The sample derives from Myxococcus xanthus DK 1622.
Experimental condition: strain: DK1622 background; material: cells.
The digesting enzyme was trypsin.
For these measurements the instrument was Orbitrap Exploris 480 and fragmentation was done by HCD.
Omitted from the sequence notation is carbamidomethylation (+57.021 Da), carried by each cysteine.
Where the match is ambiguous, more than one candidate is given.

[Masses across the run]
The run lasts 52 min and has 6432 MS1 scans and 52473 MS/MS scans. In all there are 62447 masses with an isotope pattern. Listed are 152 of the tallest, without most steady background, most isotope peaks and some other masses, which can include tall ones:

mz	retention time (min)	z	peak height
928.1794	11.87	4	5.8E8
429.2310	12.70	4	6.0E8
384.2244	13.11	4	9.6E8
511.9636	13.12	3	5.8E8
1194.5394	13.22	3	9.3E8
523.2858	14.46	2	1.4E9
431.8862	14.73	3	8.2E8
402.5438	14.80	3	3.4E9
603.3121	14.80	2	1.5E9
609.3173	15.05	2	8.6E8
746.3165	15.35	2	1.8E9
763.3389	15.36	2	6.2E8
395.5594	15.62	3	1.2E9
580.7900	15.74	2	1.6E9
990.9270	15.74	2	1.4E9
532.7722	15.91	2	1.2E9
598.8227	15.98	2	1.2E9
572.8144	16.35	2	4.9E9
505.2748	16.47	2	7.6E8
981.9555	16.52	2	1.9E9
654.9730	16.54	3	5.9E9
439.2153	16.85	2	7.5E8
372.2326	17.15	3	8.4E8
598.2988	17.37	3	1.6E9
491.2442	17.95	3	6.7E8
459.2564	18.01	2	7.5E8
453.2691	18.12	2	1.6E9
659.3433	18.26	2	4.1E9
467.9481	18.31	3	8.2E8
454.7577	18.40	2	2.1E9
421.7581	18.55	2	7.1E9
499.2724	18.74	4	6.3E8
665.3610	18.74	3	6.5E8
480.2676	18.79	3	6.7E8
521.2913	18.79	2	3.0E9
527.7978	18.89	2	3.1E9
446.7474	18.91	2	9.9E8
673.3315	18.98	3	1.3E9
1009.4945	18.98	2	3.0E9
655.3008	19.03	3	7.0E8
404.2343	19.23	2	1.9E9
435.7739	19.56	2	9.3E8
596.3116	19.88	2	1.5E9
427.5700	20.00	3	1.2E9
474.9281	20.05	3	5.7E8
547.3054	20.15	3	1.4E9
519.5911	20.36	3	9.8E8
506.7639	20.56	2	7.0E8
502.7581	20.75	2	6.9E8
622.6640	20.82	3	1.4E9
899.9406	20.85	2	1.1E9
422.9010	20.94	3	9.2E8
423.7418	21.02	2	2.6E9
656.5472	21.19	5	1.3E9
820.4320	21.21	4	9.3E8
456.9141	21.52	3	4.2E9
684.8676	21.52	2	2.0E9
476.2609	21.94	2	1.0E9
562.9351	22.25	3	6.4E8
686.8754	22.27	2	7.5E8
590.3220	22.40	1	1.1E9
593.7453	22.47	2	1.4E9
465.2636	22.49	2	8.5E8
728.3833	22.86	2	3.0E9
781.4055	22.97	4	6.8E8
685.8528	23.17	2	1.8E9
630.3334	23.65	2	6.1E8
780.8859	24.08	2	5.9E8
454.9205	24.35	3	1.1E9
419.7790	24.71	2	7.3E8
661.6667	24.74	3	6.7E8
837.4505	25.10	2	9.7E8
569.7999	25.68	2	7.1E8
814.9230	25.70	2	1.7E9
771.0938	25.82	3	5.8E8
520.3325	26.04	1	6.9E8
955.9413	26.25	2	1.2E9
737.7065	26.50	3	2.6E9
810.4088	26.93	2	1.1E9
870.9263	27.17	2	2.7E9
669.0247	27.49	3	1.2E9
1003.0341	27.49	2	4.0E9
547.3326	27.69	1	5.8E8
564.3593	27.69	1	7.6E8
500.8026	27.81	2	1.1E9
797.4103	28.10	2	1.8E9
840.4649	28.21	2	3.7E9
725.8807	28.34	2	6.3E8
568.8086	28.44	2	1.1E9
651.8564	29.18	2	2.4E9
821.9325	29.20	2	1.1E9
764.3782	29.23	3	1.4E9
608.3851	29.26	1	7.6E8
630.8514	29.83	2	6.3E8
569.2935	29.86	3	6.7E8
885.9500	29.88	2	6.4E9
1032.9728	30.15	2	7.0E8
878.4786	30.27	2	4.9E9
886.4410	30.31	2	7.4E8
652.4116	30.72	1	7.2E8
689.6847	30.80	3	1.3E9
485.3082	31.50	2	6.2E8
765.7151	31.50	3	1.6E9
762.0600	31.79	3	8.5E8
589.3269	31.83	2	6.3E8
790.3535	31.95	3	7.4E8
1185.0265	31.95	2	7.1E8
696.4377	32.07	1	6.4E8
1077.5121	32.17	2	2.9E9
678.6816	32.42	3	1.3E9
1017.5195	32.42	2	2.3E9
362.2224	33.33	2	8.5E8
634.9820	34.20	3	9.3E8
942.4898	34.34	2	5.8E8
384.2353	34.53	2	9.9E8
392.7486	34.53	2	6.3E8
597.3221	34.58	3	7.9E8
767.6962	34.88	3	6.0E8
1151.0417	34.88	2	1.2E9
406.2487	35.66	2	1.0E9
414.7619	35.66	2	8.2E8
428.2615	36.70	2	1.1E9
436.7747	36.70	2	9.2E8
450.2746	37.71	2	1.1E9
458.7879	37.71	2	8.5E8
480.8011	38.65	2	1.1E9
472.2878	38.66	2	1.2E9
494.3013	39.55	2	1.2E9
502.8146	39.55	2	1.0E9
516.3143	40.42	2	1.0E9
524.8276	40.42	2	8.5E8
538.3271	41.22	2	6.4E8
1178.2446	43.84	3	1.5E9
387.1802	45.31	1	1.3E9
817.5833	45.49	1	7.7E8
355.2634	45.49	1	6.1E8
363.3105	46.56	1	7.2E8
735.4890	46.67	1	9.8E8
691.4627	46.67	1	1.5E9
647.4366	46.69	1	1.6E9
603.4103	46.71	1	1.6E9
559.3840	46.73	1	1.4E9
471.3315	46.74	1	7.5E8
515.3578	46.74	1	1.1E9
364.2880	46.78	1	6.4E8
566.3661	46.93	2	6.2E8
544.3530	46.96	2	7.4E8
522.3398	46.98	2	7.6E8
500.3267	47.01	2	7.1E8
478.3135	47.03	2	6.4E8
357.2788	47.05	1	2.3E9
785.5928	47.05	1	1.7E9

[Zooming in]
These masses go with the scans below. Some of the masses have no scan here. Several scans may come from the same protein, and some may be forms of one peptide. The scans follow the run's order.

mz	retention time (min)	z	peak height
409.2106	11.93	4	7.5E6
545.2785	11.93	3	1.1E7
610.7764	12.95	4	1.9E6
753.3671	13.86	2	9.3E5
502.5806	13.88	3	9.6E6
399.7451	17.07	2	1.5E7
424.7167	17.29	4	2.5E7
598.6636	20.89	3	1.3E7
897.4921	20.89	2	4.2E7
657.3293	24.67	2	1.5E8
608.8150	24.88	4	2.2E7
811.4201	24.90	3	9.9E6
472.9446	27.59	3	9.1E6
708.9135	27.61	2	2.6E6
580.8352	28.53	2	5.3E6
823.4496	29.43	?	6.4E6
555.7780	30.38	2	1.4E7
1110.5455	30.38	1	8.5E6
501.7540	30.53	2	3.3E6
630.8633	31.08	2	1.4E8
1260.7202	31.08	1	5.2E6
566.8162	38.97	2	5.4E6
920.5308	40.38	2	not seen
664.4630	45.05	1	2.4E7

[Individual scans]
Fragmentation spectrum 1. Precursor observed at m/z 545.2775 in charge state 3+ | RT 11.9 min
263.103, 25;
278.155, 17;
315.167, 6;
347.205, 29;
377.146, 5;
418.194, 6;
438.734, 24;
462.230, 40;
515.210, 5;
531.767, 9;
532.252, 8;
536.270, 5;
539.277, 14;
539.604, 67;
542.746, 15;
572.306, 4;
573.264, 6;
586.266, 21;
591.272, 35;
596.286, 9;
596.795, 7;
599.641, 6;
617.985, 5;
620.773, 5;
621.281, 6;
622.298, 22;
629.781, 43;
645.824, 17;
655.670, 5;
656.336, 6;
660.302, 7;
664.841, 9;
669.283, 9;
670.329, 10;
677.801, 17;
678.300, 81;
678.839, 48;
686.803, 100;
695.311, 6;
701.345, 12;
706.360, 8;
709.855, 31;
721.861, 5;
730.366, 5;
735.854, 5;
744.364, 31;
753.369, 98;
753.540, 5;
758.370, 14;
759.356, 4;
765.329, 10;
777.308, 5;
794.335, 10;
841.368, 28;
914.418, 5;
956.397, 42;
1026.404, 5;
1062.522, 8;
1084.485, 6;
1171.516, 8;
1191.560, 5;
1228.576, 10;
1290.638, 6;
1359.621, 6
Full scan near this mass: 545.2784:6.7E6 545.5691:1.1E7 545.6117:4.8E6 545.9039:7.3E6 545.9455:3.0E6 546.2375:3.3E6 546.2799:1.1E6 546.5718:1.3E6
Labelled peaks: y_2 = 278.16, y_7++ = 438.73, y_9 = 1062.52, y_9++ = 531.77, y_10 = 1191.56, y_10++ = 596.29, y_11 = 1290.64, y_11++ = 645.82, y_12++ = 709.86, y_13++ = 753.37, b_5 = 572.31, b_6++ = 315.17, b_7 = 758.37, b_11++ = 622.30, b_12++ = 678.84, b_13++ = 744.36, y_12-NH3++ = 701.35, b_12-NH3++ = 670.33, b_13-NH3++ = 735.85, p-H2O+++ = 539.28, p-NH3+++ = 539.60
Call: KSQVEGEEREALMK
Assignment confidence: 0.99
Source protein: Trigger factor (tig, Q1DAT1)
Likely interfering peptide: DFNSSKDYSEDTAR (3+, m/z 545.57): b_2 = 263.10, y_3 = 347.21, b_3 = 377.15, y_4 = 462.23, y_5 = 591.27, b_7 = 794.34, y_7 = 841.37, y_8 = 956.40, y_9 = 1084.49

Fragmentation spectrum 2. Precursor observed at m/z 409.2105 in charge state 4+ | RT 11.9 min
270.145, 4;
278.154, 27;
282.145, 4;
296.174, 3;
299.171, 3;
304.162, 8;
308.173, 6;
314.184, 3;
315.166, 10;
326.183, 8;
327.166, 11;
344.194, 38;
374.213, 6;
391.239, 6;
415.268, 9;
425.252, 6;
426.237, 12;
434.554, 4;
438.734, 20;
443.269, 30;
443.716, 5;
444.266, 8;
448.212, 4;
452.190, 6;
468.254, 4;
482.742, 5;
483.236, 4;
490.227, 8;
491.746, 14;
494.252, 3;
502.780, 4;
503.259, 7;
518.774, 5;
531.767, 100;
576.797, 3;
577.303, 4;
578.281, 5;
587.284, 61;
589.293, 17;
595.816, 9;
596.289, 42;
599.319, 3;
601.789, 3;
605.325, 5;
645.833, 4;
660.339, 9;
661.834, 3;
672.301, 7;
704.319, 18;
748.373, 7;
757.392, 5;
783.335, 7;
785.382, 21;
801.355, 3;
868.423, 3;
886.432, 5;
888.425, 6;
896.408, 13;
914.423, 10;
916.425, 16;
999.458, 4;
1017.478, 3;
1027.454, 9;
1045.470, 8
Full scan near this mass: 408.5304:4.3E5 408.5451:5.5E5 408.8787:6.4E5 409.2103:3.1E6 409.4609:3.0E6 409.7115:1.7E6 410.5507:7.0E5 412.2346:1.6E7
The same neutral mass as scan 1, in a different charge state and at about the same time. Recurring here: that scan's b_6++, y_2, y_7++, y_9++, y_10++ and y_11++.
Labelled peaks: y_2 = 278.15, y_3 = 391.24, y_6++ = 374.21, y_7++ = 438.73, y_8++ = 503.26, y_9++ = 531.77, y_10++ = 596.29, y_11++ = 645.83, b_3 = 344.19, b_4 = 443.27, b_6++ = 315.17, y_4-H2O = 444.27, y_8-H2O++ = 494.25, y_10-H2O++ = 587.28, b_3-H2O = 326.18, b_3-NH3 = 327.17, b_4-H2O = 425.25, b_4-NH3 = 426.24, a_4 = 415.27
Call: KSQVEGEEREALMK
Assignment confidence: 0.99
Source protein: Trigger factor (tig, Q1DAT1)

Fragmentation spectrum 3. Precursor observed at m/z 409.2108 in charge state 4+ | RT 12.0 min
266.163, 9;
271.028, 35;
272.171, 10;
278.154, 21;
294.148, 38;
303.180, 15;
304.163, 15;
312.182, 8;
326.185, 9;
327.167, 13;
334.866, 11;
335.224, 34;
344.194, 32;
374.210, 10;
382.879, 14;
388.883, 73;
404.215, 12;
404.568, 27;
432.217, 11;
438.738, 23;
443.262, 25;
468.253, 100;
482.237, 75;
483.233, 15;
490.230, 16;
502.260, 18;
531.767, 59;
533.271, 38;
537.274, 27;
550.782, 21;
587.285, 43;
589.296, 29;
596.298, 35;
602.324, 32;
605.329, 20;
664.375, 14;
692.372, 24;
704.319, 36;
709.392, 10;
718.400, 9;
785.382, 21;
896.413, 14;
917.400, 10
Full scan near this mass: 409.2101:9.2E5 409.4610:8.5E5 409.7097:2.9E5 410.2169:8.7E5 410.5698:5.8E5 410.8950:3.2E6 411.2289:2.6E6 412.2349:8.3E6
The same precursor as scan 2 and at about the same time. Shared peaks include that scan's b_3, b_4, y_2, y_6++, y_7++ and y_9++.
Labelled peaks: y_2 = 278.15, y_6++ = 374.21, y_7++ = 438.74, y_9++ = 531.77, b_3 = 344.19, b_4 = 443.26, y_10-H2O++ = 587.29, b_3-H2O = 326.19, b_3-NH3 = 327.17
Call: KSQVEGEEREALMK
Assignment confidence: 0.90
Source protein: Trigger factor (tig, Q1DAT1)

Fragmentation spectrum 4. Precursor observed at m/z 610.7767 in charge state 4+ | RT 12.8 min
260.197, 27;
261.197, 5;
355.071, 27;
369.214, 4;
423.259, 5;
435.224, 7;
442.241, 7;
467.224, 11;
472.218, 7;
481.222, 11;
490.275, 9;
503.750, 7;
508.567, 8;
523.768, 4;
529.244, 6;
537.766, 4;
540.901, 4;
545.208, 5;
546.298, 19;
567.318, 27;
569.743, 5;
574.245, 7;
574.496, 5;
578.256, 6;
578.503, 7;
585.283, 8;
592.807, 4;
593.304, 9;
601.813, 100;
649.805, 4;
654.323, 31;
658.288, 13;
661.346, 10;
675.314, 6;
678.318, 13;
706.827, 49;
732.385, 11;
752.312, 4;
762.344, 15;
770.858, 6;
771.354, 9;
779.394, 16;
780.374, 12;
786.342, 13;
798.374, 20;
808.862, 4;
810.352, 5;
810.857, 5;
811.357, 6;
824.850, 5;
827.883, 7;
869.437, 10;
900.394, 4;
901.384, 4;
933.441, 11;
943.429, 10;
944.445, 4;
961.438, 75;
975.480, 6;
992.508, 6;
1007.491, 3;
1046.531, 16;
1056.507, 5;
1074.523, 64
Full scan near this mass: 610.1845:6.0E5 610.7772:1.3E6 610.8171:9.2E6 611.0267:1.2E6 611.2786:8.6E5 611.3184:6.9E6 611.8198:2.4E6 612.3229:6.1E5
Labelled peaks: y_4 = 490.28, y_6 = 661.35, y_7 = 732.39, y_8 = 869.44, y_8++ = 435.22, y_9++ = 503.75, y_10++ = 585.28, y_11++ = 649.81, y_12++ = 678.32, y_13++ = 706.83, y_14++ = 770.86, y_15++ = 827.88, b_4 = 369.21, b_5 = 529.24, b_6 = 658.29, b_7 = 786.34, b_8 = 900.39, y_14-NH3++ = 762.34, y_14++ isotope = 771.35
Call: IPASCEQNQGGEYHHAGNPAFR
Assignment confidence: 0.99
Source protein: Lipoprotein (MXAN_5739, Q1D0E7)
Likely interfering peptide: EVGRPDGSYIK (2+, m/z 610.82): y_2 = 260.20, y_3 = 423.26, b_4 = 442.24, y_5 = 567.32, b_6 = 654.32, y_7 = 779.39, b_8 = 798.37, b_9 = 961.44, b_10 = 1074.52

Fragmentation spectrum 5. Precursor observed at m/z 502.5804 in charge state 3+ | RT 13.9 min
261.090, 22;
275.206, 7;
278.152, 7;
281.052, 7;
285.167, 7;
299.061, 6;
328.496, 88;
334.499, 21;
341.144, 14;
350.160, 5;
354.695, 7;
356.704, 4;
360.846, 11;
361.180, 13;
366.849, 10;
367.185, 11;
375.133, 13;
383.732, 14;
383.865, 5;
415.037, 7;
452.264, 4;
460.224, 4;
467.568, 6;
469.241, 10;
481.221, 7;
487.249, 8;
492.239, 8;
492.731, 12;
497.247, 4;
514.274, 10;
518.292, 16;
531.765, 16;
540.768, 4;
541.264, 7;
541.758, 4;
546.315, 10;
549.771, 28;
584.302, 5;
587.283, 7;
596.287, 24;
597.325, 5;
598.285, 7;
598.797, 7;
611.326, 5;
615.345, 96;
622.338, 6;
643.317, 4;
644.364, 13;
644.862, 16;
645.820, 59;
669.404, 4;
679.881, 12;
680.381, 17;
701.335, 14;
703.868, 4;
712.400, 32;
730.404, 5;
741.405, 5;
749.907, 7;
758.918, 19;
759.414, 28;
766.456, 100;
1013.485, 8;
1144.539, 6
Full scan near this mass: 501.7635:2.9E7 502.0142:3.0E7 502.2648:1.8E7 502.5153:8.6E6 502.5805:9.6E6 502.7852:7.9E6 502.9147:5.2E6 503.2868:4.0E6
Relative to scan 1, this peptide measures about 128.09 Da lighter. The peaks in common include that scan's y_2, y_9++, y_10++ and y_11++.
Labelled peaks: y_2 = 278.15, y_9++ = 531.77, y_10++ = 596.29, y_11++ = 645.82, y_6-NH3 = 730.40, y_10-H2O++ = 587.28, y_12-NH3++ = 701.34
Call: SQVEGEEREALMK
Assignment confidence: 0.90
Source protein: Trigger factor (tig, Q1DAT1)
Likely interfering peptide: MENLGTAGARPPPPPGGEKK (4+, m/z 501.76): b_2 = 261.09, y_2 = 275.21, b_3 = 375.13, y_5 = 518.29, y_6 = 615.35, y_7 = 712.40

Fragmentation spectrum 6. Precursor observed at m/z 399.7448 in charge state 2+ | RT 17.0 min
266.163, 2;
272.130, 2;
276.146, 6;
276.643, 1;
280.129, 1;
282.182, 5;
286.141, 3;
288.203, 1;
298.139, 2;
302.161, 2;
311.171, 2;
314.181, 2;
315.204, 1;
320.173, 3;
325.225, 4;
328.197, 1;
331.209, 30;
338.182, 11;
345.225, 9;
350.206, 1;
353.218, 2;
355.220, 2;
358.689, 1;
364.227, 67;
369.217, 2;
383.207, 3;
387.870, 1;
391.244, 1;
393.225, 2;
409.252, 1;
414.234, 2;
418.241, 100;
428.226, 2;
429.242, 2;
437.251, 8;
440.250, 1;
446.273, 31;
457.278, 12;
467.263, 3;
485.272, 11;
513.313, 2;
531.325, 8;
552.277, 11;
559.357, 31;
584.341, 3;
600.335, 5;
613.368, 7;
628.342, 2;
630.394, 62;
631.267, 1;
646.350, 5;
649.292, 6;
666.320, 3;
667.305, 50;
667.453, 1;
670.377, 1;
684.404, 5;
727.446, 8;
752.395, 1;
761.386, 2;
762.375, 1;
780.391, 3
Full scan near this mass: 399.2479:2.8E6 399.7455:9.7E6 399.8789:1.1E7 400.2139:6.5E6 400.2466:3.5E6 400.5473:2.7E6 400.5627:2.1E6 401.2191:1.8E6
Labelled peaks: y_2 = 288.20, y_3 = 345.23, y_4 = 446.27, y_5 = 559.36, y_6 = 630.39, y_7 = 727.45, y_7++ = 364.23, b_4 = 353.22, y_3-NH3 = 328.20, y_4-NH3 = 429.24, y_6-NH3 = 613.37, y_7-H2O++ = 355.22, a_4 = 325.23, internal PAI = 282.18, internal PAITG = 440.25
Call: APAITGIR
Assignment confidence: 0.99
Source protein: Small ribosomal subunit protein uS8 (rpsH, Q1D761)

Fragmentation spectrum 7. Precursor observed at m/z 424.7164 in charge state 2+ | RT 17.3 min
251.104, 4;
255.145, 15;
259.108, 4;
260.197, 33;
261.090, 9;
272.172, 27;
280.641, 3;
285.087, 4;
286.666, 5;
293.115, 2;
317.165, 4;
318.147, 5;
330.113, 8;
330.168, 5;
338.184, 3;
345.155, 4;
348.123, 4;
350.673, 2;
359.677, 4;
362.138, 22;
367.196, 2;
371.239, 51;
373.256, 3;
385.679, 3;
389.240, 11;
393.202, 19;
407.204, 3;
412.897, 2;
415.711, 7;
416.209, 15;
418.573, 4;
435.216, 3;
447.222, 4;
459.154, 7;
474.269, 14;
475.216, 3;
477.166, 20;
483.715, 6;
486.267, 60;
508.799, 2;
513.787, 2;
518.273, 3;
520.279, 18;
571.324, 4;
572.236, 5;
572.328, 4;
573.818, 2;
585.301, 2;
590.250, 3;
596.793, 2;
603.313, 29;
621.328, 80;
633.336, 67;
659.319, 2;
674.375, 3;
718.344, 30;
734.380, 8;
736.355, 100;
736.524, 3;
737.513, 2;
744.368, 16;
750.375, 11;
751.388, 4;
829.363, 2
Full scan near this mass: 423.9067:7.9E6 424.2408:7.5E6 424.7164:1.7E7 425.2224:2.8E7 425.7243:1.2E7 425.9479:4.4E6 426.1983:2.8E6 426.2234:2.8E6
Labelled peaks: y_2 = 272.17, y_3 = 371.24, y_4 = 486.27, y_5 = 633.34, y_6 = 734.38, y_2-NH3 = 255.15, b_3-H2O = 345.16, p-H2O++ = 415.71
Call: NTFDVPR
Assignment confidence: 0.99
Source protein: Trigger factor (tig, Q1DAT1)

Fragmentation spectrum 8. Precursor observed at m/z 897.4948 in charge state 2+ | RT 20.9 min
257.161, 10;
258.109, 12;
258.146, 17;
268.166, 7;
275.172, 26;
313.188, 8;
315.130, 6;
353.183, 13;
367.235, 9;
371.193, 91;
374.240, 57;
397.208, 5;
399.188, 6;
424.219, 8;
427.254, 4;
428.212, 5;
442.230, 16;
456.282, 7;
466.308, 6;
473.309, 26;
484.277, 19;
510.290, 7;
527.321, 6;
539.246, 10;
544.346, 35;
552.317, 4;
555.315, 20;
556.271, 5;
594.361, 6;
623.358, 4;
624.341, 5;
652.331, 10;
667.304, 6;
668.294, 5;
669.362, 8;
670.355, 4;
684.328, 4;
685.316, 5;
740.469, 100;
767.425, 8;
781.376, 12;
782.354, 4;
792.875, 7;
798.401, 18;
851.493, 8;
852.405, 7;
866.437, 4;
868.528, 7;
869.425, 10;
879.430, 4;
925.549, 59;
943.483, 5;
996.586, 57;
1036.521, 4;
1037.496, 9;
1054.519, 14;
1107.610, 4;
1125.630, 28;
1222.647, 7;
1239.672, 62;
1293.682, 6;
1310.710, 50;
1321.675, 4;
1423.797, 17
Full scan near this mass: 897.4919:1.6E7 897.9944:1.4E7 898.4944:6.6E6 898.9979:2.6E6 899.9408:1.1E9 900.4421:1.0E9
Labelled peaks: y_2 = 275.17, y_3 = 374.24, y_4 = 473.31, y_5 = 544.35, y_7 = 740.47, y_8 = 868.53, y_9 = 925.55, y_10 = 996.59, y_11 = 1125.63, y_12 = 1239.67, y_13 = 1310.71, y_14 = 1423.80, b_3 = 371.19, b_4 = 484.28, b_5 = 555.32, b_6 = 669.36, b_7 = 798.40, b_10 = 1054.52, b_13 = 1321.68, y_2-H2O = 257.16, y_2-NH3 = 258.15, y_4-NH3 = 456.28, y_5-NH3 = 527.32, y_8-NH3 = 851.49, y_11-H2O = 1107.61, y_12-NH3 = 1222.65, y_13-NH3 = 1293.68, y_15-H2O++ = 767.43, b_3-H2O = 353.18, b_6-NH3 = 652.33, b_7-NH3 = 781.38, b_8-NH3 = 852.41, b_10-NH3 = 1037.50, internal EQ = 258.11, internal PVA = 268.17, internal QLA = 313.19, internal ANE = 315.13, internal PVAV = 367.24, internal LANE = 428.21, internal EQLA = 442.23, internal PVAVVQ = 594.36
Call: IEQLANEAGQPVAVVQK
Assignment confidence: 0.99
Source protein: Trigger factor (tig, Q1DAT1)

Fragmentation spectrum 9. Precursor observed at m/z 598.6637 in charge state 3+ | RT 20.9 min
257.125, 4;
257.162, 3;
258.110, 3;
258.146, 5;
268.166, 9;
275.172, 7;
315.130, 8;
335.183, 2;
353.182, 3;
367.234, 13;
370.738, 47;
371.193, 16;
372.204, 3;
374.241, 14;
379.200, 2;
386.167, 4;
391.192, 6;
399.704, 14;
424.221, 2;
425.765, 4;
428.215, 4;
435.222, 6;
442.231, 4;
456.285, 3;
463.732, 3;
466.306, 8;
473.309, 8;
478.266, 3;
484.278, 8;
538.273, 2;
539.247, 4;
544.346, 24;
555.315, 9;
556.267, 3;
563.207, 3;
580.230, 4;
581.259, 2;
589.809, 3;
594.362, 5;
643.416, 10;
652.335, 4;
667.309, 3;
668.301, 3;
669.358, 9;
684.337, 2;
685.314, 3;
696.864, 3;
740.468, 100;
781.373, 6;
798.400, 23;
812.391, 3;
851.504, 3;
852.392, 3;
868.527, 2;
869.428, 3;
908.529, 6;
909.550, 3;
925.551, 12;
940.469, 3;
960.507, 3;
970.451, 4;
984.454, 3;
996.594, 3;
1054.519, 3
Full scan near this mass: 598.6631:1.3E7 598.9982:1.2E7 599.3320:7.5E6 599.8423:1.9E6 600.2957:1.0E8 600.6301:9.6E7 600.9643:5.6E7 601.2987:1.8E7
The same neutral mass as scan 8, in a different charge state and at about the same time. Shared peaks include that scan's y_2, y_3, y_4, y_5, y_7, y_8, y_9 and y_10.
Labelled peaks: y_2 = 275.17, y_3 = 374.24, y_4 = 473.31, y_5 = 544.35, y_6 = 643.42, y_7 = 740.47, y_7++ = 370.74, y_8 = 868.53, y_9 = 925.55, y_10 = 996.59, b_3 = 371.19, b_4 = 484.28, b_5 = 555.32, b_6 = 669.36, b_7 = 798.40, b_10 = 1054.52, y_2-H2O = 257.16, y_2-NH3 = 258.15, y_4-NH3 = 456.29, y_8-NH3 = 851.50, y_9-NH3 = 908.53, b_3-H2O = 353.18, b_6-NH3 = 652.34, b_7-NH3 = 781.37, internal AGQ = 257.13, internal EQ = 258.11, internal PVA = 268.17, internal ANE = 315.13, internal PVAV = 367.23, internal ANEA = 386.17, internal LANE = 428.22, internal EQLA = 442.23, internal PVAVV = 466.31, internal PVAVVQ = 594.36
Call: IEQLANEAGQPVAVVQK
Assignment confidence: 0.99
Source protein: Trigger factor (tig, Q1DAT1)

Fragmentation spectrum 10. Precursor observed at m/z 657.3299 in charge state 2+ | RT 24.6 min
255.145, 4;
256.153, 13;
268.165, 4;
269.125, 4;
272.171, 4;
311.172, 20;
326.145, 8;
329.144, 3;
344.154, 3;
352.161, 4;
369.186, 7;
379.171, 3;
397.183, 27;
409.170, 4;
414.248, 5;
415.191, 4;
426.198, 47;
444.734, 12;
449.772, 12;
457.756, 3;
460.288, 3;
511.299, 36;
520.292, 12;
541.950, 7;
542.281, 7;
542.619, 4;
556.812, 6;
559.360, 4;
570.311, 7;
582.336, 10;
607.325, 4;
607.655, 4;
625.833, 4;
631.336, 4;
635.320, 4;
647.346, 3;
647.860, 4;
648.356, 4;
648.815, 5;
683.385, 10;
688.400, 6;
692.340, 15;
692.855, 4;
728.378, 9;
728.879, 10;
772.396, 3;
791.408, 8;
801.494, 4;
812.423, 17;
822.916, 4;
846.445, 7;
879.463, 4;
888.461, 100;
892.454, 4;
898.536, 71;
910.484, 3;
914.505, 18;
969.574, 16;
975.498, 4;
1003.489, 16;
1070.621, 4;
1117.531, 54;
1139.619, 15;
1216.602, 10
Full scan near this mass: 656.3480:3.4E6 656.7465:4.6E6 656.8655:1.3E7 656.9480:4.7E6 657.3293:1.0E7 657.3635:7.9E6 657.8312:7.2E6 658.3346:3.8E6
Labelled peaks: y_4 = 520.29, y_5 = 635.32, y_6 = 692.34, y_7 = 791.41, y_8 = 888.46, y_8++ = 444.73, y_9 = 1003.49, y_10 = 1117.53, y_11 = 1216.60, b_3 = 311.17, b_4 = 426.20, b_4-NH3 = 409.17, p-NH3++ = 648.82, internal VND = 329.14
Call: PVNDPVGDMLTR
Assignment confidence: 0.99
Source protein: Small ribosomal subunit protein uS8 (rpsH, Q1D761)
Likely interfering peptide: GGAGTAPLEVTALR (2+, m/z 656.87): b_5 = 344.15, b_6 = 415.19, y_4 = 460.29, y_5 = 559.36, y_6 = 688.40, y_8 = 898.54, y_9 = 969.57, y_10 = 1070.62

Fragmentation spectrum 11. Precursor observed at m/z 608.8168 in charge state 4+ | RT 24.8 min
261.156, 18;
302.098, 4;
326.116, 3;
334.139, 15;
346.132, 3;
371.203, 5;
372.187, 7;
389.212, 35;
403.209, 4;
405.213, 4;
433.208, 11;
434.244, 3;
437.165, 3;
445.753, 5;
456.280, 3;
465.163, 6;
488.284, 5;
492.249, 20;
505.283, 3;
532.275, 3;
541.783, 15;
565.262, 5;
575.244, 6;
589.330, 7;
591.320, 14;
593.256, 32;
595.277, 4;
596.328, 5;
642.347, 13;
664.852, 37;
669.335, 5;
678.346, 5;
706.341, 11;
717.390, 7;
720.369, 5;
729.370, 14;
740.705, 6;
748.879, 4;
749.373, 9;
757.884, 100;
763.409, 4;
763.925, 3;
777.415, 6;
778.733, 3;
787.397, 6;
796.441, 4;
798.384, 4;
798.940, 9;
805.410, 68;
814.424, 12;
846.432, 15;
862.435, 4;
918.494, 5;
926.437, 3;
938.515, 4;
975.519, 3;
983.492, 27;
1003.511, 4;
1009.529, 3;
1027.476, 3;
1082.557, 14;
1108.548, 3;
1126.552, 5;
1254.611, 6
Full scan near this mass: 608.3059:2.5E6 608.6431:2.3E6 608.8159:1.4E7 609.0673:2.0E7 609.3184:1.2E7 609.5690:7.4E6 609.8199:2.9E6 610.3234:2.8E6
Labelled peaks: y_2 = 261.16, y_3 = 389.21, y_4 = 488.28, y_5 = 589.33, y_6 = 717.39, y_7 = 846.43, y_8 = 983.49, y_8++ = 492.25, y_9 = 1082.56, y_9++ = 541.78, y_10++ = 591.32, y_11++ = 664.85, y_12++ = 729.37, y_13++ = 757.88, y_14++ = 814.42, y_19+++ = 740.71, b_4 = 456.28, b_6 = 642.35, b_7 = 805.41, b_7++ = 403.21, b_8 = 918.49, b_9 = 975.52, y_3-H2O = 371.20, y_3-NH3 = 372.19, y_12-H2O++ = 720.37, y_13-H2O++ = 748.88, y_13-NH3++ = 749.37, b_7-H2O = 787.40, a_7 = 777.42, internal DEG = 302.10, internal GEF = 334.14, internal GEFV = 433.21, internal DEGY = 465.16
Call: VLKDEGYIGEFVVHEQTVQNK
Assignment confidence: 0.99
Source protein: Small ribosomal subunit protein uS8 (rpsH, Q1D761)

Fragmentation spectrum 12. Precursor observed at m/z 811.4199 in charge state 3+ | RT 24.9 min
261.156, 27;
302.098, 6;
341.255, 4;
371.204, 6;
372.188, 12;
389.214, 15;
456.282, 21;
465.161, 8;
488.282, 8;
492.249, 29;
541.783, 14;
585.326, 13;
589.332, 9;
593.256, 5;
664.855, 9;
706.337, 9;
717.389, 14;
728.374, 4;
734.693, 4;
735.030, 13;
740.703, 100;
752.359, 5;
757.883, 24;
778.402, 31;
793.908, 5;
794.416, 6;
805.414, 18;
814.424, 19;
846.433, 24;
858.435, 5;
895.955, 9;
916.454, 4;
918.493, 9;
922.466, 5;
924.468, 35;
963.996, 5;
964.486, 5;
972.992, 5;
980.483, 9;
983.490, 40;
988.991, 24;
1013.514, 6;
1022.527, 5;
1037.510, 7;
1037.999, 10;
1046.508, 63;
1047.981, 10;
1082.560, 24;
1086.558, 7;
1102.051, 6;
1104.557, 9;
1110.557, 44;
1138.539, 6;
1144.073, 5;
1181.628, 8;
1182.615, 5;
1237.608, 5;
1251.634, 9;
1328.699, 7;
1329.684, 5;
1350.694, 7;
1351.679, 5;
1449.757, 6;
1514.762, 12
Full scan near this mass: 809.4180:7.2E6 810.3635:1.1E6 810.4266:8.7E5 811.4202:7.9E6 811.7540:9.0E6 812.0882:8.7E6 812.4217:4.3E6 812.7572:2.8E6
Same neutral mass as scan 11, in a different charge state and at about the same time. Shared peaks include scan 11's y_8, y_8++, y_9, y_9++, y_11++, y_13++, y_14++ and y_19+++.
Labelled peaks: y_2 = 261.16, y_3 = 389.21, y_4 = 488.28, y_5 = 589.33, y_6 = 717.39, y_7 = 846.43, y_8 = 983.49, y_8++ = 492.25, y_9 = 1082.56, y_9++ = 541.78, y_10 = 1181.63, y_11 = 1328.70, y_11++ = 664.86, y_13 = 1514.76, y_13++ = 757.88, y_14++ = 814.42, y_15++ = 895.96, y_16++ = 924.47, y_17++ = 988.99, y_18++ = 1046.51, y_19++ = 1110.56, y_19+++ = 740.70, y_20+++ = 778.40, b_3 = 341.26, b_4 = 456.28, b_5 = 585.33, b_7 = 805.41, b_8 = 918.49, b_10 = 1104.56, b_11 = 1251.63, b_12 = 1350.69, b_13 = 1449.76, b_14++ = 793.91, b_15++ = 858.44, b_16++ = 922.47, b_17++ = 972.99, b_18++ = 1022.53, b_19++ = 1086.56, y_3-H2O = 371.20, y_3-NH3 = 372.19, y_17-NH3++ = 980.48, y_18-NH3++ = 1038.00, b_18-H2O++ = 1013.51, internal DEG = 302.10, internal DEGY = 465.16, b_14++ isotope = 794.42
Call: VLKDEGYIGEFVVHEQTVQNK
Assignment confidence: 0.99
Source protein: Small ribosomal subunit protein uS8 (rpsH, Q1D761)

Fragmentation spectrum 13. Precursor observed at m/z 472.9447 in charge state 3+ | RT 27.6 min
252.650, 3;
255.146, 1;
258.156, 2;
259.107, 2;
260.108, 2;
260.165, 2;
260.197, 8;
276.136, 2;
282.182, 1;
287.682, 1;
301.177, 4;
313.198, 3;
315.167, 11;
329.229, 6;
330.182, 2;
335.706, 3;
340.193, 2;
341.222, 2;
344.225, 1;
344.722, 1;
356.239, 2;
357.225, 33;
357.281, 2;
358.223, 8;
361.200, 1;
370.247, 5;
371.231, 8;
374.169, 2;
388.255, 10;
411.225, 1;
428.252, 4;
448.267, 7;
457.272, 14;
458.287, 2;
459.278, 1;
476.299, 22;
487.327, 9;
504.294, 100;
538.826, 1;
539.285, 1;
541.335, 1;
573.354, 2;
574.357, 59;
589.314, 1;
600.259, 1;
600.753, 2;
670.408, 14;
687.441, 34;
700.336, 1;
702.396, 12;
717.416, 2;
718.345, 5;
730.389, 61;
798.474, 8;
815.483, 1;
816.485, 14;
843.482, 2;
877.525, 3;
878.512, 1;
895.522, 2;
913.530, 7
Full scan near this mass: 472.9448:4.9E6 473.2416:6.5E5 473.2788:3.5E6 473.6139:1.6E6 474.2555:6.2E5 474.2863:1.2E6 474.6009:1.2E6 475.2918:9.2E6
Labelled peaks: y_2 = 260.20, y_3 = 388.26, y_4 = 487.33, y_5 = 574.36, y_5++ = 287.68, y_6 = 687.44, y_6++ = 344.23, y_7 = 816.49, y_8 = 913.53, y_8++ = 457.27, b_2 = 258.16, b_3 = 357.23, b_4 = 504.29, b_4++ = 252.65, b_5++ = 301.18, b_6 = 730.39, b_7 = 843.48, y_3-H2O = 370.25, y_3-NH3 = 371.23, y_6-NH3 = 670.41, y_7-H2O = 798.47, y_8-H2O = 895.52, y_8-H2O++ = 448.27, a_3 = 329.23, a_4 = 476.30, a_6 = 702.40, a_7 = 815.48, internal SVQ = 315.17, internal FPE = 374.17, internal ISVQ = 428.25
Call: RTVFPEISVQLK
Assignment confidence: 0.99
Source protein: Small ribosomal subunit protein uS8 (rpsH, Q1D761)

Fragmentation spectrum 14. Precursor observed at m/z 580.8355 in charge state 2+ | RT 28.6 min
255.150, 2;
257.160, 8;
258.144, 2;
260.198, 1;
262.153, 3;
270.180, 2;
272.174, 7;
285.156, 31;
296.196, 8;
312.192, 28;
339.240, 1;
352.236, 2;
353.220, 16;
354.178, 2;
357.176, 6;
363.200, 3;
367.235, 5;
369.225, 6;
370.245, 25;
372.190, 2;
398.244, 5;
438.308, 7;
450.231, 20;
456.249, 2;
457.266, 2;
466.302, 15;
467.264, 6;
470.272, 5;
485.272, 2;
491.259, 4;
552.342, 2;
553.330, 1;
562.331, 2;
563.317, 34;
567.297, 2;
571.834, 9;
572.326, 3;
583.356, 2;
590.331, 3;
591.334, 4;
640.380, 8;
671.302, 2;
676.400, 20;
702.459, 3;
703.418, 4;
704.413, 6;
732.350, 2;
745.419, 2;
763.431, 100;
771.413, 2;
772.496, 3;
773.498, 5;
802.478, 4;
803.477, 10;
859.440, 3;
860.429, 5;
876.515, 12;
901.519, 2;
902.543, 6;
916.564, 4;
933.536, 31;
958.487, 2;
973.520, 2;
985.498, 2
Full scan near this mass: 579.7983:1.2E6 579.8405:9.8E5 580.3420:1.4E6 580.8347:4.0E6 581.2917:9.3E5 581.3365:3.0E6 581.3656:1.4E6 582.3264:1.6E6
Labelled peaks: y_2 = 262.15, y_3 = 363.20, y_4 = 450.23, y_5 = 563.32, y_6 = 676.40, y_7 = 763.43, y_8 = 876.52, y_9 = 933.54, b_4 = 285.16, b_5 = 398.24, b_6 = 485.27, y_7-H2O = 745.42, a_4 = 257.16, a_5 = 370.25, p-H2O++ = 571.83, p-NH3++ = 572.33, internal GIS = 258.14
Call: GGLGISILSTSR
Assignment confidence: 0.99
Source protein: Small ribosomal subunit protein uS8 (rpsH, Q1D761)

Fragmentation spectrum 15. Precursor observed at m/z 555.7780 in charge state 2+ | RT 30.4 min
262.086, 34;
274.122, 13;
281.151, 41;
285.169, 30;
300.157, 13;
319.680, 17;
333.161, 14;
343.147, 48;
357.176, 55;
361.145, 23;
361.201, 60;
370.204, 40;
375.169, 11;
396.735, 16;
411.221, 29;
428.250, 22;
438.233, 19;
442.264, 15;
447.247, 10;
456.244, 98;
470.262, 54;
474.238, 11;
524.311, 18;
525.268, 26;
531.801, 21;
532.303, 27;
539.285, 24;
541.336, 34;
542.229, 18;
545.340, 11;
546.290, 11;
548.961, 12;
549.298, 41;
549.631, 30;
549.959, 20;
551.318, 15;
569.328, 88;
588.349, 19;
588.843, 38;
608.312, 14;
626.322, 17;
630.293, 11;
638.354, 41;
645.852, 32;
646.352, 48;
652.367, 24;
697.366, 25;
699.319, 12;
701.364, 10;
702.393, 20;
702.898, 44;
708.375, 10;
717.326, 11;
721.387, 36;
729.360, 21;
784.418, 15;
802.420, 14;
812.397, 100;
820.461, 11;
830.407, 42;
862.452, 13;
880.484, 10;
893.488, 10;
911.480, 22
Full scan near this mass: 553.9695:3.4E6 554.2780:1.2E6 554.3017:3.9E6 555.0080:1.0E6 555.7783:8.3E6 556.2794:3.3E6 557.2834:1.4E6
Labelled peaks: y_2 = 281.15, y_4 = 542.23, b_5 = 456.24, b_6 = 569.33, b_7 = 729.36, b_8 = 830.41, b_5-H2O = 438.23, b_6-H2O = 551.32, b_8-H2O = 812.40, a_5 = 428.25, a_6 = 541.34, a_7 = 701.36, internal GEL = 300.16, internal GGEL = 357.18, internal LCT = 375.17, internal LCTV = 474.24
Call: VGGELLCTVY
Assignment confidence: 0.90
Source protein: Small ribosomal subunit protein uS8 (rpsH, Q1D761)

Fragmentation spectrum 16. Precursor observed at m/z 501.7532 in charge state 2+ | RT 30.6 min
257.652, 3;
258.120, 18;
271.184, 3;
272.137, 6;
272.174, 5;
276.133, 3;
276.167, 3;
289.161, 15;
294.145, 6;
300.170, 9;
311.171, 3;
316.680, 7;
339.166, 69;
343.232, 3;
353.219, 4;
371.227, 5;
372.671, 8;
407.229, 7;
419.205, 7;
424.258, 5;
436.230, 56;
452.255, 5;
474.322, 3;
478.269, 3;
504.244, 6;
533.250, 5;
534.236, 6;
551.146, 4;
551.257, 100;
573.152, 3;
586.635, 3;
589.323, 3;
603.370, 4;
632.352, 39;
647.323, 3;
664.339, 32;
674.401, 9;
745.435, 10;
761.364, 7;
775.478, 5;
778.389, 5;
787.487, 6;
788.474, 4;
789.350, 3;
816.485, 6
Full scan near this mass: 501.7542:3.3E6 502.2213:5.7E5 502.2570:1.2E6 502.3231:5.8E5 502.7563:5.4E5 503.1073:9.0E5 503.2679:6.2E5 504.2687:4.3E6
Labelled peaks: y_2 = 289.16, y_3 = 436.23, y_4 = 551.26, y_4++ = 276.13, y_5 = 664.34, y_6 = 778.39, b_3 = 339.17, b_4 = 452.26, y_2-NH3 = 272.14, y_3-NH3 = 419.21, y_4-H2O = 533.25, y_4-NH3 = 534.24, y_5-NH3 = 647.32, y_6-NH3 = 761.36, a_3 = 311.17, a_4 = 424.26
Call: (-17.03)-QLNLDFNR
Assignment confidence: 0.99
Source protein: Trigger factor (tig, Q1DAT1)

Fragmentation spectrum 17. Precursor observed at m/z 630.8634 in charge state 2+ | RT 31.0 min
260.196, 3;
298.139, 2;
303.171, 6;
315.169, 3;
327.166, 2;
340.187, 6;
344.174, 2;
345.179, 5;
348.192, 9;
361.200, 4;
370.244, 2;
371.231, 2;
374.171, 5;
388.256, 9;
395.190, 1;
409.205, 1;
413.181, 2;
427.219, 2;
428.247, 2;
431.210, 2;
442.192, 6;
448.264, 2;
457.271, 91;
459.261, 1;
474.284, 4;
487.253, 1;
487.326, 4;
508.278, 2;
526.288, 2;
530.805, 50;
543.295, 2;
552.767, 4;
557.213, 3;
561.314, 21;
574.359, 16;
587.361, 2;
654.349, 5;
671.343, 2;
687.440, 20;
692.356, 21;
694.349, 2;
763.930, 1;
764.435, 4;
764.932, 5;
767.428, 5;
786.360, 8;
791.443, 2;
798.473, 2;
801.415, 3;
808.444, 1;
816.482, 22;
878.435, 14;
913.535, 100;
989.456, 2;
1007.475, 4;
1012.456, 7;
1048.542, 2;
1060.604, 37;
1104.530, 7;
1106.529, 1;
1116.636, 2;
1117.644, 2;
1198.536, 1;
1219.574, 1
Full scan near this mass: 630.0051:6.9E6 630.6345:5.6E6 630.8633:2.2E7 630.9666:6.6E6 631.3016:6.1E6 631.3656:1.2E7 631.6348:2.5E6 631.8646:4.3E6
Compared with scan 13, this peptide measures about 156.10 Da lighter. The peaks in common include scan 13's y_2, y_3, y_4, y_5, y_6, y_7, y_8 and y_8++. Moved by the same mass: that scan's b_4 to 348.19 (b_3 here).
Labelled peaks: y_2 = 260.20, y_3 = 388.26, y_4 = 487.33, y_5 = 574.36, y_6 = 687.44, y_7 = 816.48, y_8 = 913.54, y_8++ = 457.27, y_9 = 1060.60, y_9++ = 530.81, b_3 = 348.19, y_3-H2O = 370.24, y_3-NH3 = 371.23, y_7-H2O = 798.47, y_8-H2O++ = 448.26, internal SVQ = 315.17, internal PEI = 340.19, internal FPE = 374.17, internal PEIS = 427.22, internal FPEI = 487.25, internal PEISV = 526.29, internal PEISVQ = 654.35
Call: TVFPEISVQLK
Assignment confidence: 0.99
Source protein: Small ribosomal subunit protein uS8 (rpsH, Q1D761)
Likely interfering peptide: TKDPTQDPEWMSLWR (3+, m/z 630.63): b_3 = 345.18, y_2 = 361.20, y_3 = 474.28, y_4 = 561.31, y_5 = 692.36, b_7 = 786.36, y_6 = 878.44, y_7 = 1007.48, b_9 = 1012.46, y_8 = 1104.53, b_10 = 1198.54

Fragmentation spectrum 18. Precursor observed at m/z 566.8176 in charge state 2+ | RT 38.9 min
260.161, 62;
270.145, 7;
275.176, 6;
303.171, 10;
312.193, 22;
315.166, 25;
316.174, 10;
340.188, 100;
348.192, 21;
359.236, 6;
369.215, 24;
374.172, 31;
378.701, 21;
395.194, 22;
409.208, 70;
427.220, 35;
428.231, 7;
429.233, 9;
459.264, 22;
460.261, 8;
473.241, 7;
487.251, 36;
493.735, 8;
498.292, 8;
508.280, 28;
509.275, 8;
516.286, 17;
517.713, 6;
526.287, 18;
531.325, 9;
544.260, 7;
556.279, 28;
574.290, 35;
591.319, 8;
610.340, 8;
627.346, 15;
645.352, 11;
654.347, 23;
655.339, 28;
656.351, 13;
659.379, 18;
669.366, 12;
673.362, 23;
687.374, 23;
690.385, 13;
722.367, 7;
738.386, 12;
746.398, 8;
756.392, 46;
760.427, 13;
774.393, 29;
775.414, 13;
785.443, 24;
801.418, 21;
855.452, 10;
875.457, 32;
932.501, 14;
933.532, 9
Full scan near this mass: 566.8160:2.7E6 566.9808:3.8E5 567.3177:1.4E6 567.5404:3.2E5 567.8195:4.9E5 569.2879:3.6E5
Relative to scan 17, the neutral mass is about 128.09 Da lighter. Shared peaks include scan 17's b_3. Shifted by that mass: that scan's y_3 to 260.16 (y_2 here), y_8 to 785.44 (y_7 here), y_9 to 932.50 (y_8 here).
Labelled peaks: y_2 = 260.16, y_7 = 785.44, y_8 = 932.50, b_3 = 348.19, b_5 = 574.29, b_6 = 687.37, b_7 = 774.39, y_4-NH3 = 429.23, b_5-H2O = 556.28, b_6-H2O = 669.37, b_7-H2O = 756.39, b_8-H2O = 855.45, a_6 = 659.38, internal SVQ = 315.17, internal PEI = 340.19, internal FPE = 374.17, internal PEIS = 427.22, internal VFPE = 473.24, internal PEISV = 526.29, internal PEISVQ = 654.35
Call: TVFPEISVQL
Assignment confidence: 0.99
Source protein: Small ribosomal subunit protein uS8 (rpsH, Q1D761)

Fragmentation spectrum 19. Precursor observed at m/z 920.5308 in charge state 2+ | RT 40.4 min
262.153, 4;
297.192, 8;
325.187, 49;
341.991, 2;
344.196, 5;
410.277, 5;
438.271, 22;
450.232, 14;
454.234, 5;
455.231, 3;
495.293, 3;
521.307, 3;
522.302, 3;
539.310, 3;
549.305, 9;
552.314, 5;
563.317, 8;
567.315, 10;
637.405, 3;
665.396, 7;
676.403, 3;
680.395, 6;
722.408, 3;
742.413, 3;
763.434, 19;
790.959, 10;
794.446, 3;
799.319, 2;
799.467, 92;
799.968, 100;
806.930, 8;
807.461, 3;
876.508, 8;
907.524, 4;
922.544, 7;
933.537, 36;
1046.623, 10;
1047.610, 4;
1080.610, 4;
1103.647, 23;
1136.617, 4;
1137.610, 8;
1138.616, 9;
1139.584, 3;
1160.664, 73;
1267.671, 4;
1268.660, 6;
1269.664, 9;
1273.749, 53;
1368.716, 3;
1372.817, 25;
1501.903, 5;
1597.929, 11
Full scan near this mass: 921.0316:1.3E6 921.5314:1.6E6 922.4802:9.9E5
Relative to scan 14, the neutral mass is about 679.39 Da heavier. The peaks in common include scan 14's y_2, y_4, y_5, y_6, y_7, y_8 and y_9.
Labelled peaks: y_2 = 262.15, y_4 = 450.23, y_5 = 563.32, y_6 = 676.40, y_7 = 763.43, y_8 = 876.51, y_9 = 933.54, y_10 = 1046.62, y_11 = 1103.65, y_12 = 1160.66, y_13 = 1273.75, y_14 = 1372.82, y_16 = 1597.93, y_16++ = 799.47, b_5 = 567.32, b_6 = 680.40, b_8 = 794.45, b_9 = 907.52, y_16-NH3++ = 790.96, b_5-H2O = 549.31, internal PQV = 325.19, internal IPQV = 438.27, internal PQVLG = 495.29, internal PQVLGG = 552.31, y_16++ isotope = 799.97
Call: EIPQVLGGLGISILSTSR
Assignment confidence: 0.99
Source protein: Small ribosomal subunit protein uS8 (rpsH, Q1D761)

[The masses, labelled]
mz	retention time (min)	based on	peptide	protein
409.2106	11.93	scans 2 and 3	KSQVEGEEREALMK	tig
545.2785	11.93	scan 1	KSQVEGEEREALMK	tig
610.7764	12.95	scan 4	IPASCEQNQGGEYHHAGNPAFR	Lipoprotein (Q1D0E7)
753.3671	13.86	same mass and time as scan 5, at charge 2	SQVEGEEREALMK	tig
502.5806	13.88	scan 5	SQVEGEEREALMK	tig
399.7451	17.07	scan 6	APAITGIR	rpsH
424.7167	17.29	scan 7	NTFDVPR	tig
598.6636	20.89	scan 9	IEQLANEAGQPVAVVQK	tig
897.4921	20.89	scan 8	IEQLANEAGQPVAVVQK	tig
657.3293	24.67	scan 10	PVNDPVGDMLTR	rpsH
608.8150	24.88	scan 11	VLKDEGYIGEFVVHEQTVQNK	rpsH
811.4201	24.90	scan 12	VLKDEGYIGEFVVHEQTVQNK	rpsH
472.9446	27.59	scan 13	RTVFPEISVQLK	rpsH
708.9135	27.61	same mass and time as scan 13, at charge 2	RTVFPEISVQLK	rpsH
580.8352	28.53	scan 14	GGLGISILSTSR	rpsH
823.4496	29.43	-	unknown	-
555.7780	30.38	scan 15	VGGELLCTVY	rpsH
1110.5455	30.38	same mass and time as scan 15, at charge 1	VGGELLCTVY	rpsH
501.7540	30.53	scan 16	(-17.03)-QLNLDFNR	tig
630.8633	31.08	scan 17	TVFPEISVQLK	rpsH
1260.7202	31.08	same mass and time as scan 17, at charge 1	TVFPEISVQLK	rpsH
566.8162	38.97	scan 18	TVFPEISVQL	rpsH
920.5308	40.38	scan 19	EIPQVLGGLGISILSTSR	rpsH
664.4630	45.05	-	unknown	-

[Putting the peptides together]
- Scans 1, 2, 3, 5, 7, 8, 9 and 16: 5 peptides of Trigger factor (tig, Q1DAT1). These scans cover residues 280-293, 299-305, 332-339 and 378-394 of its 425 residues.
- Scans 6, 10, 11, 12, 13, 14, 15, 17, 18 and 19: 9 peptides of Small ribosomal subunit protein uS8 (rpsH, Q1D761). These scans cover residues 2-13, 39-71, 77-84, 99-116 and 129-138 of its 138 residues.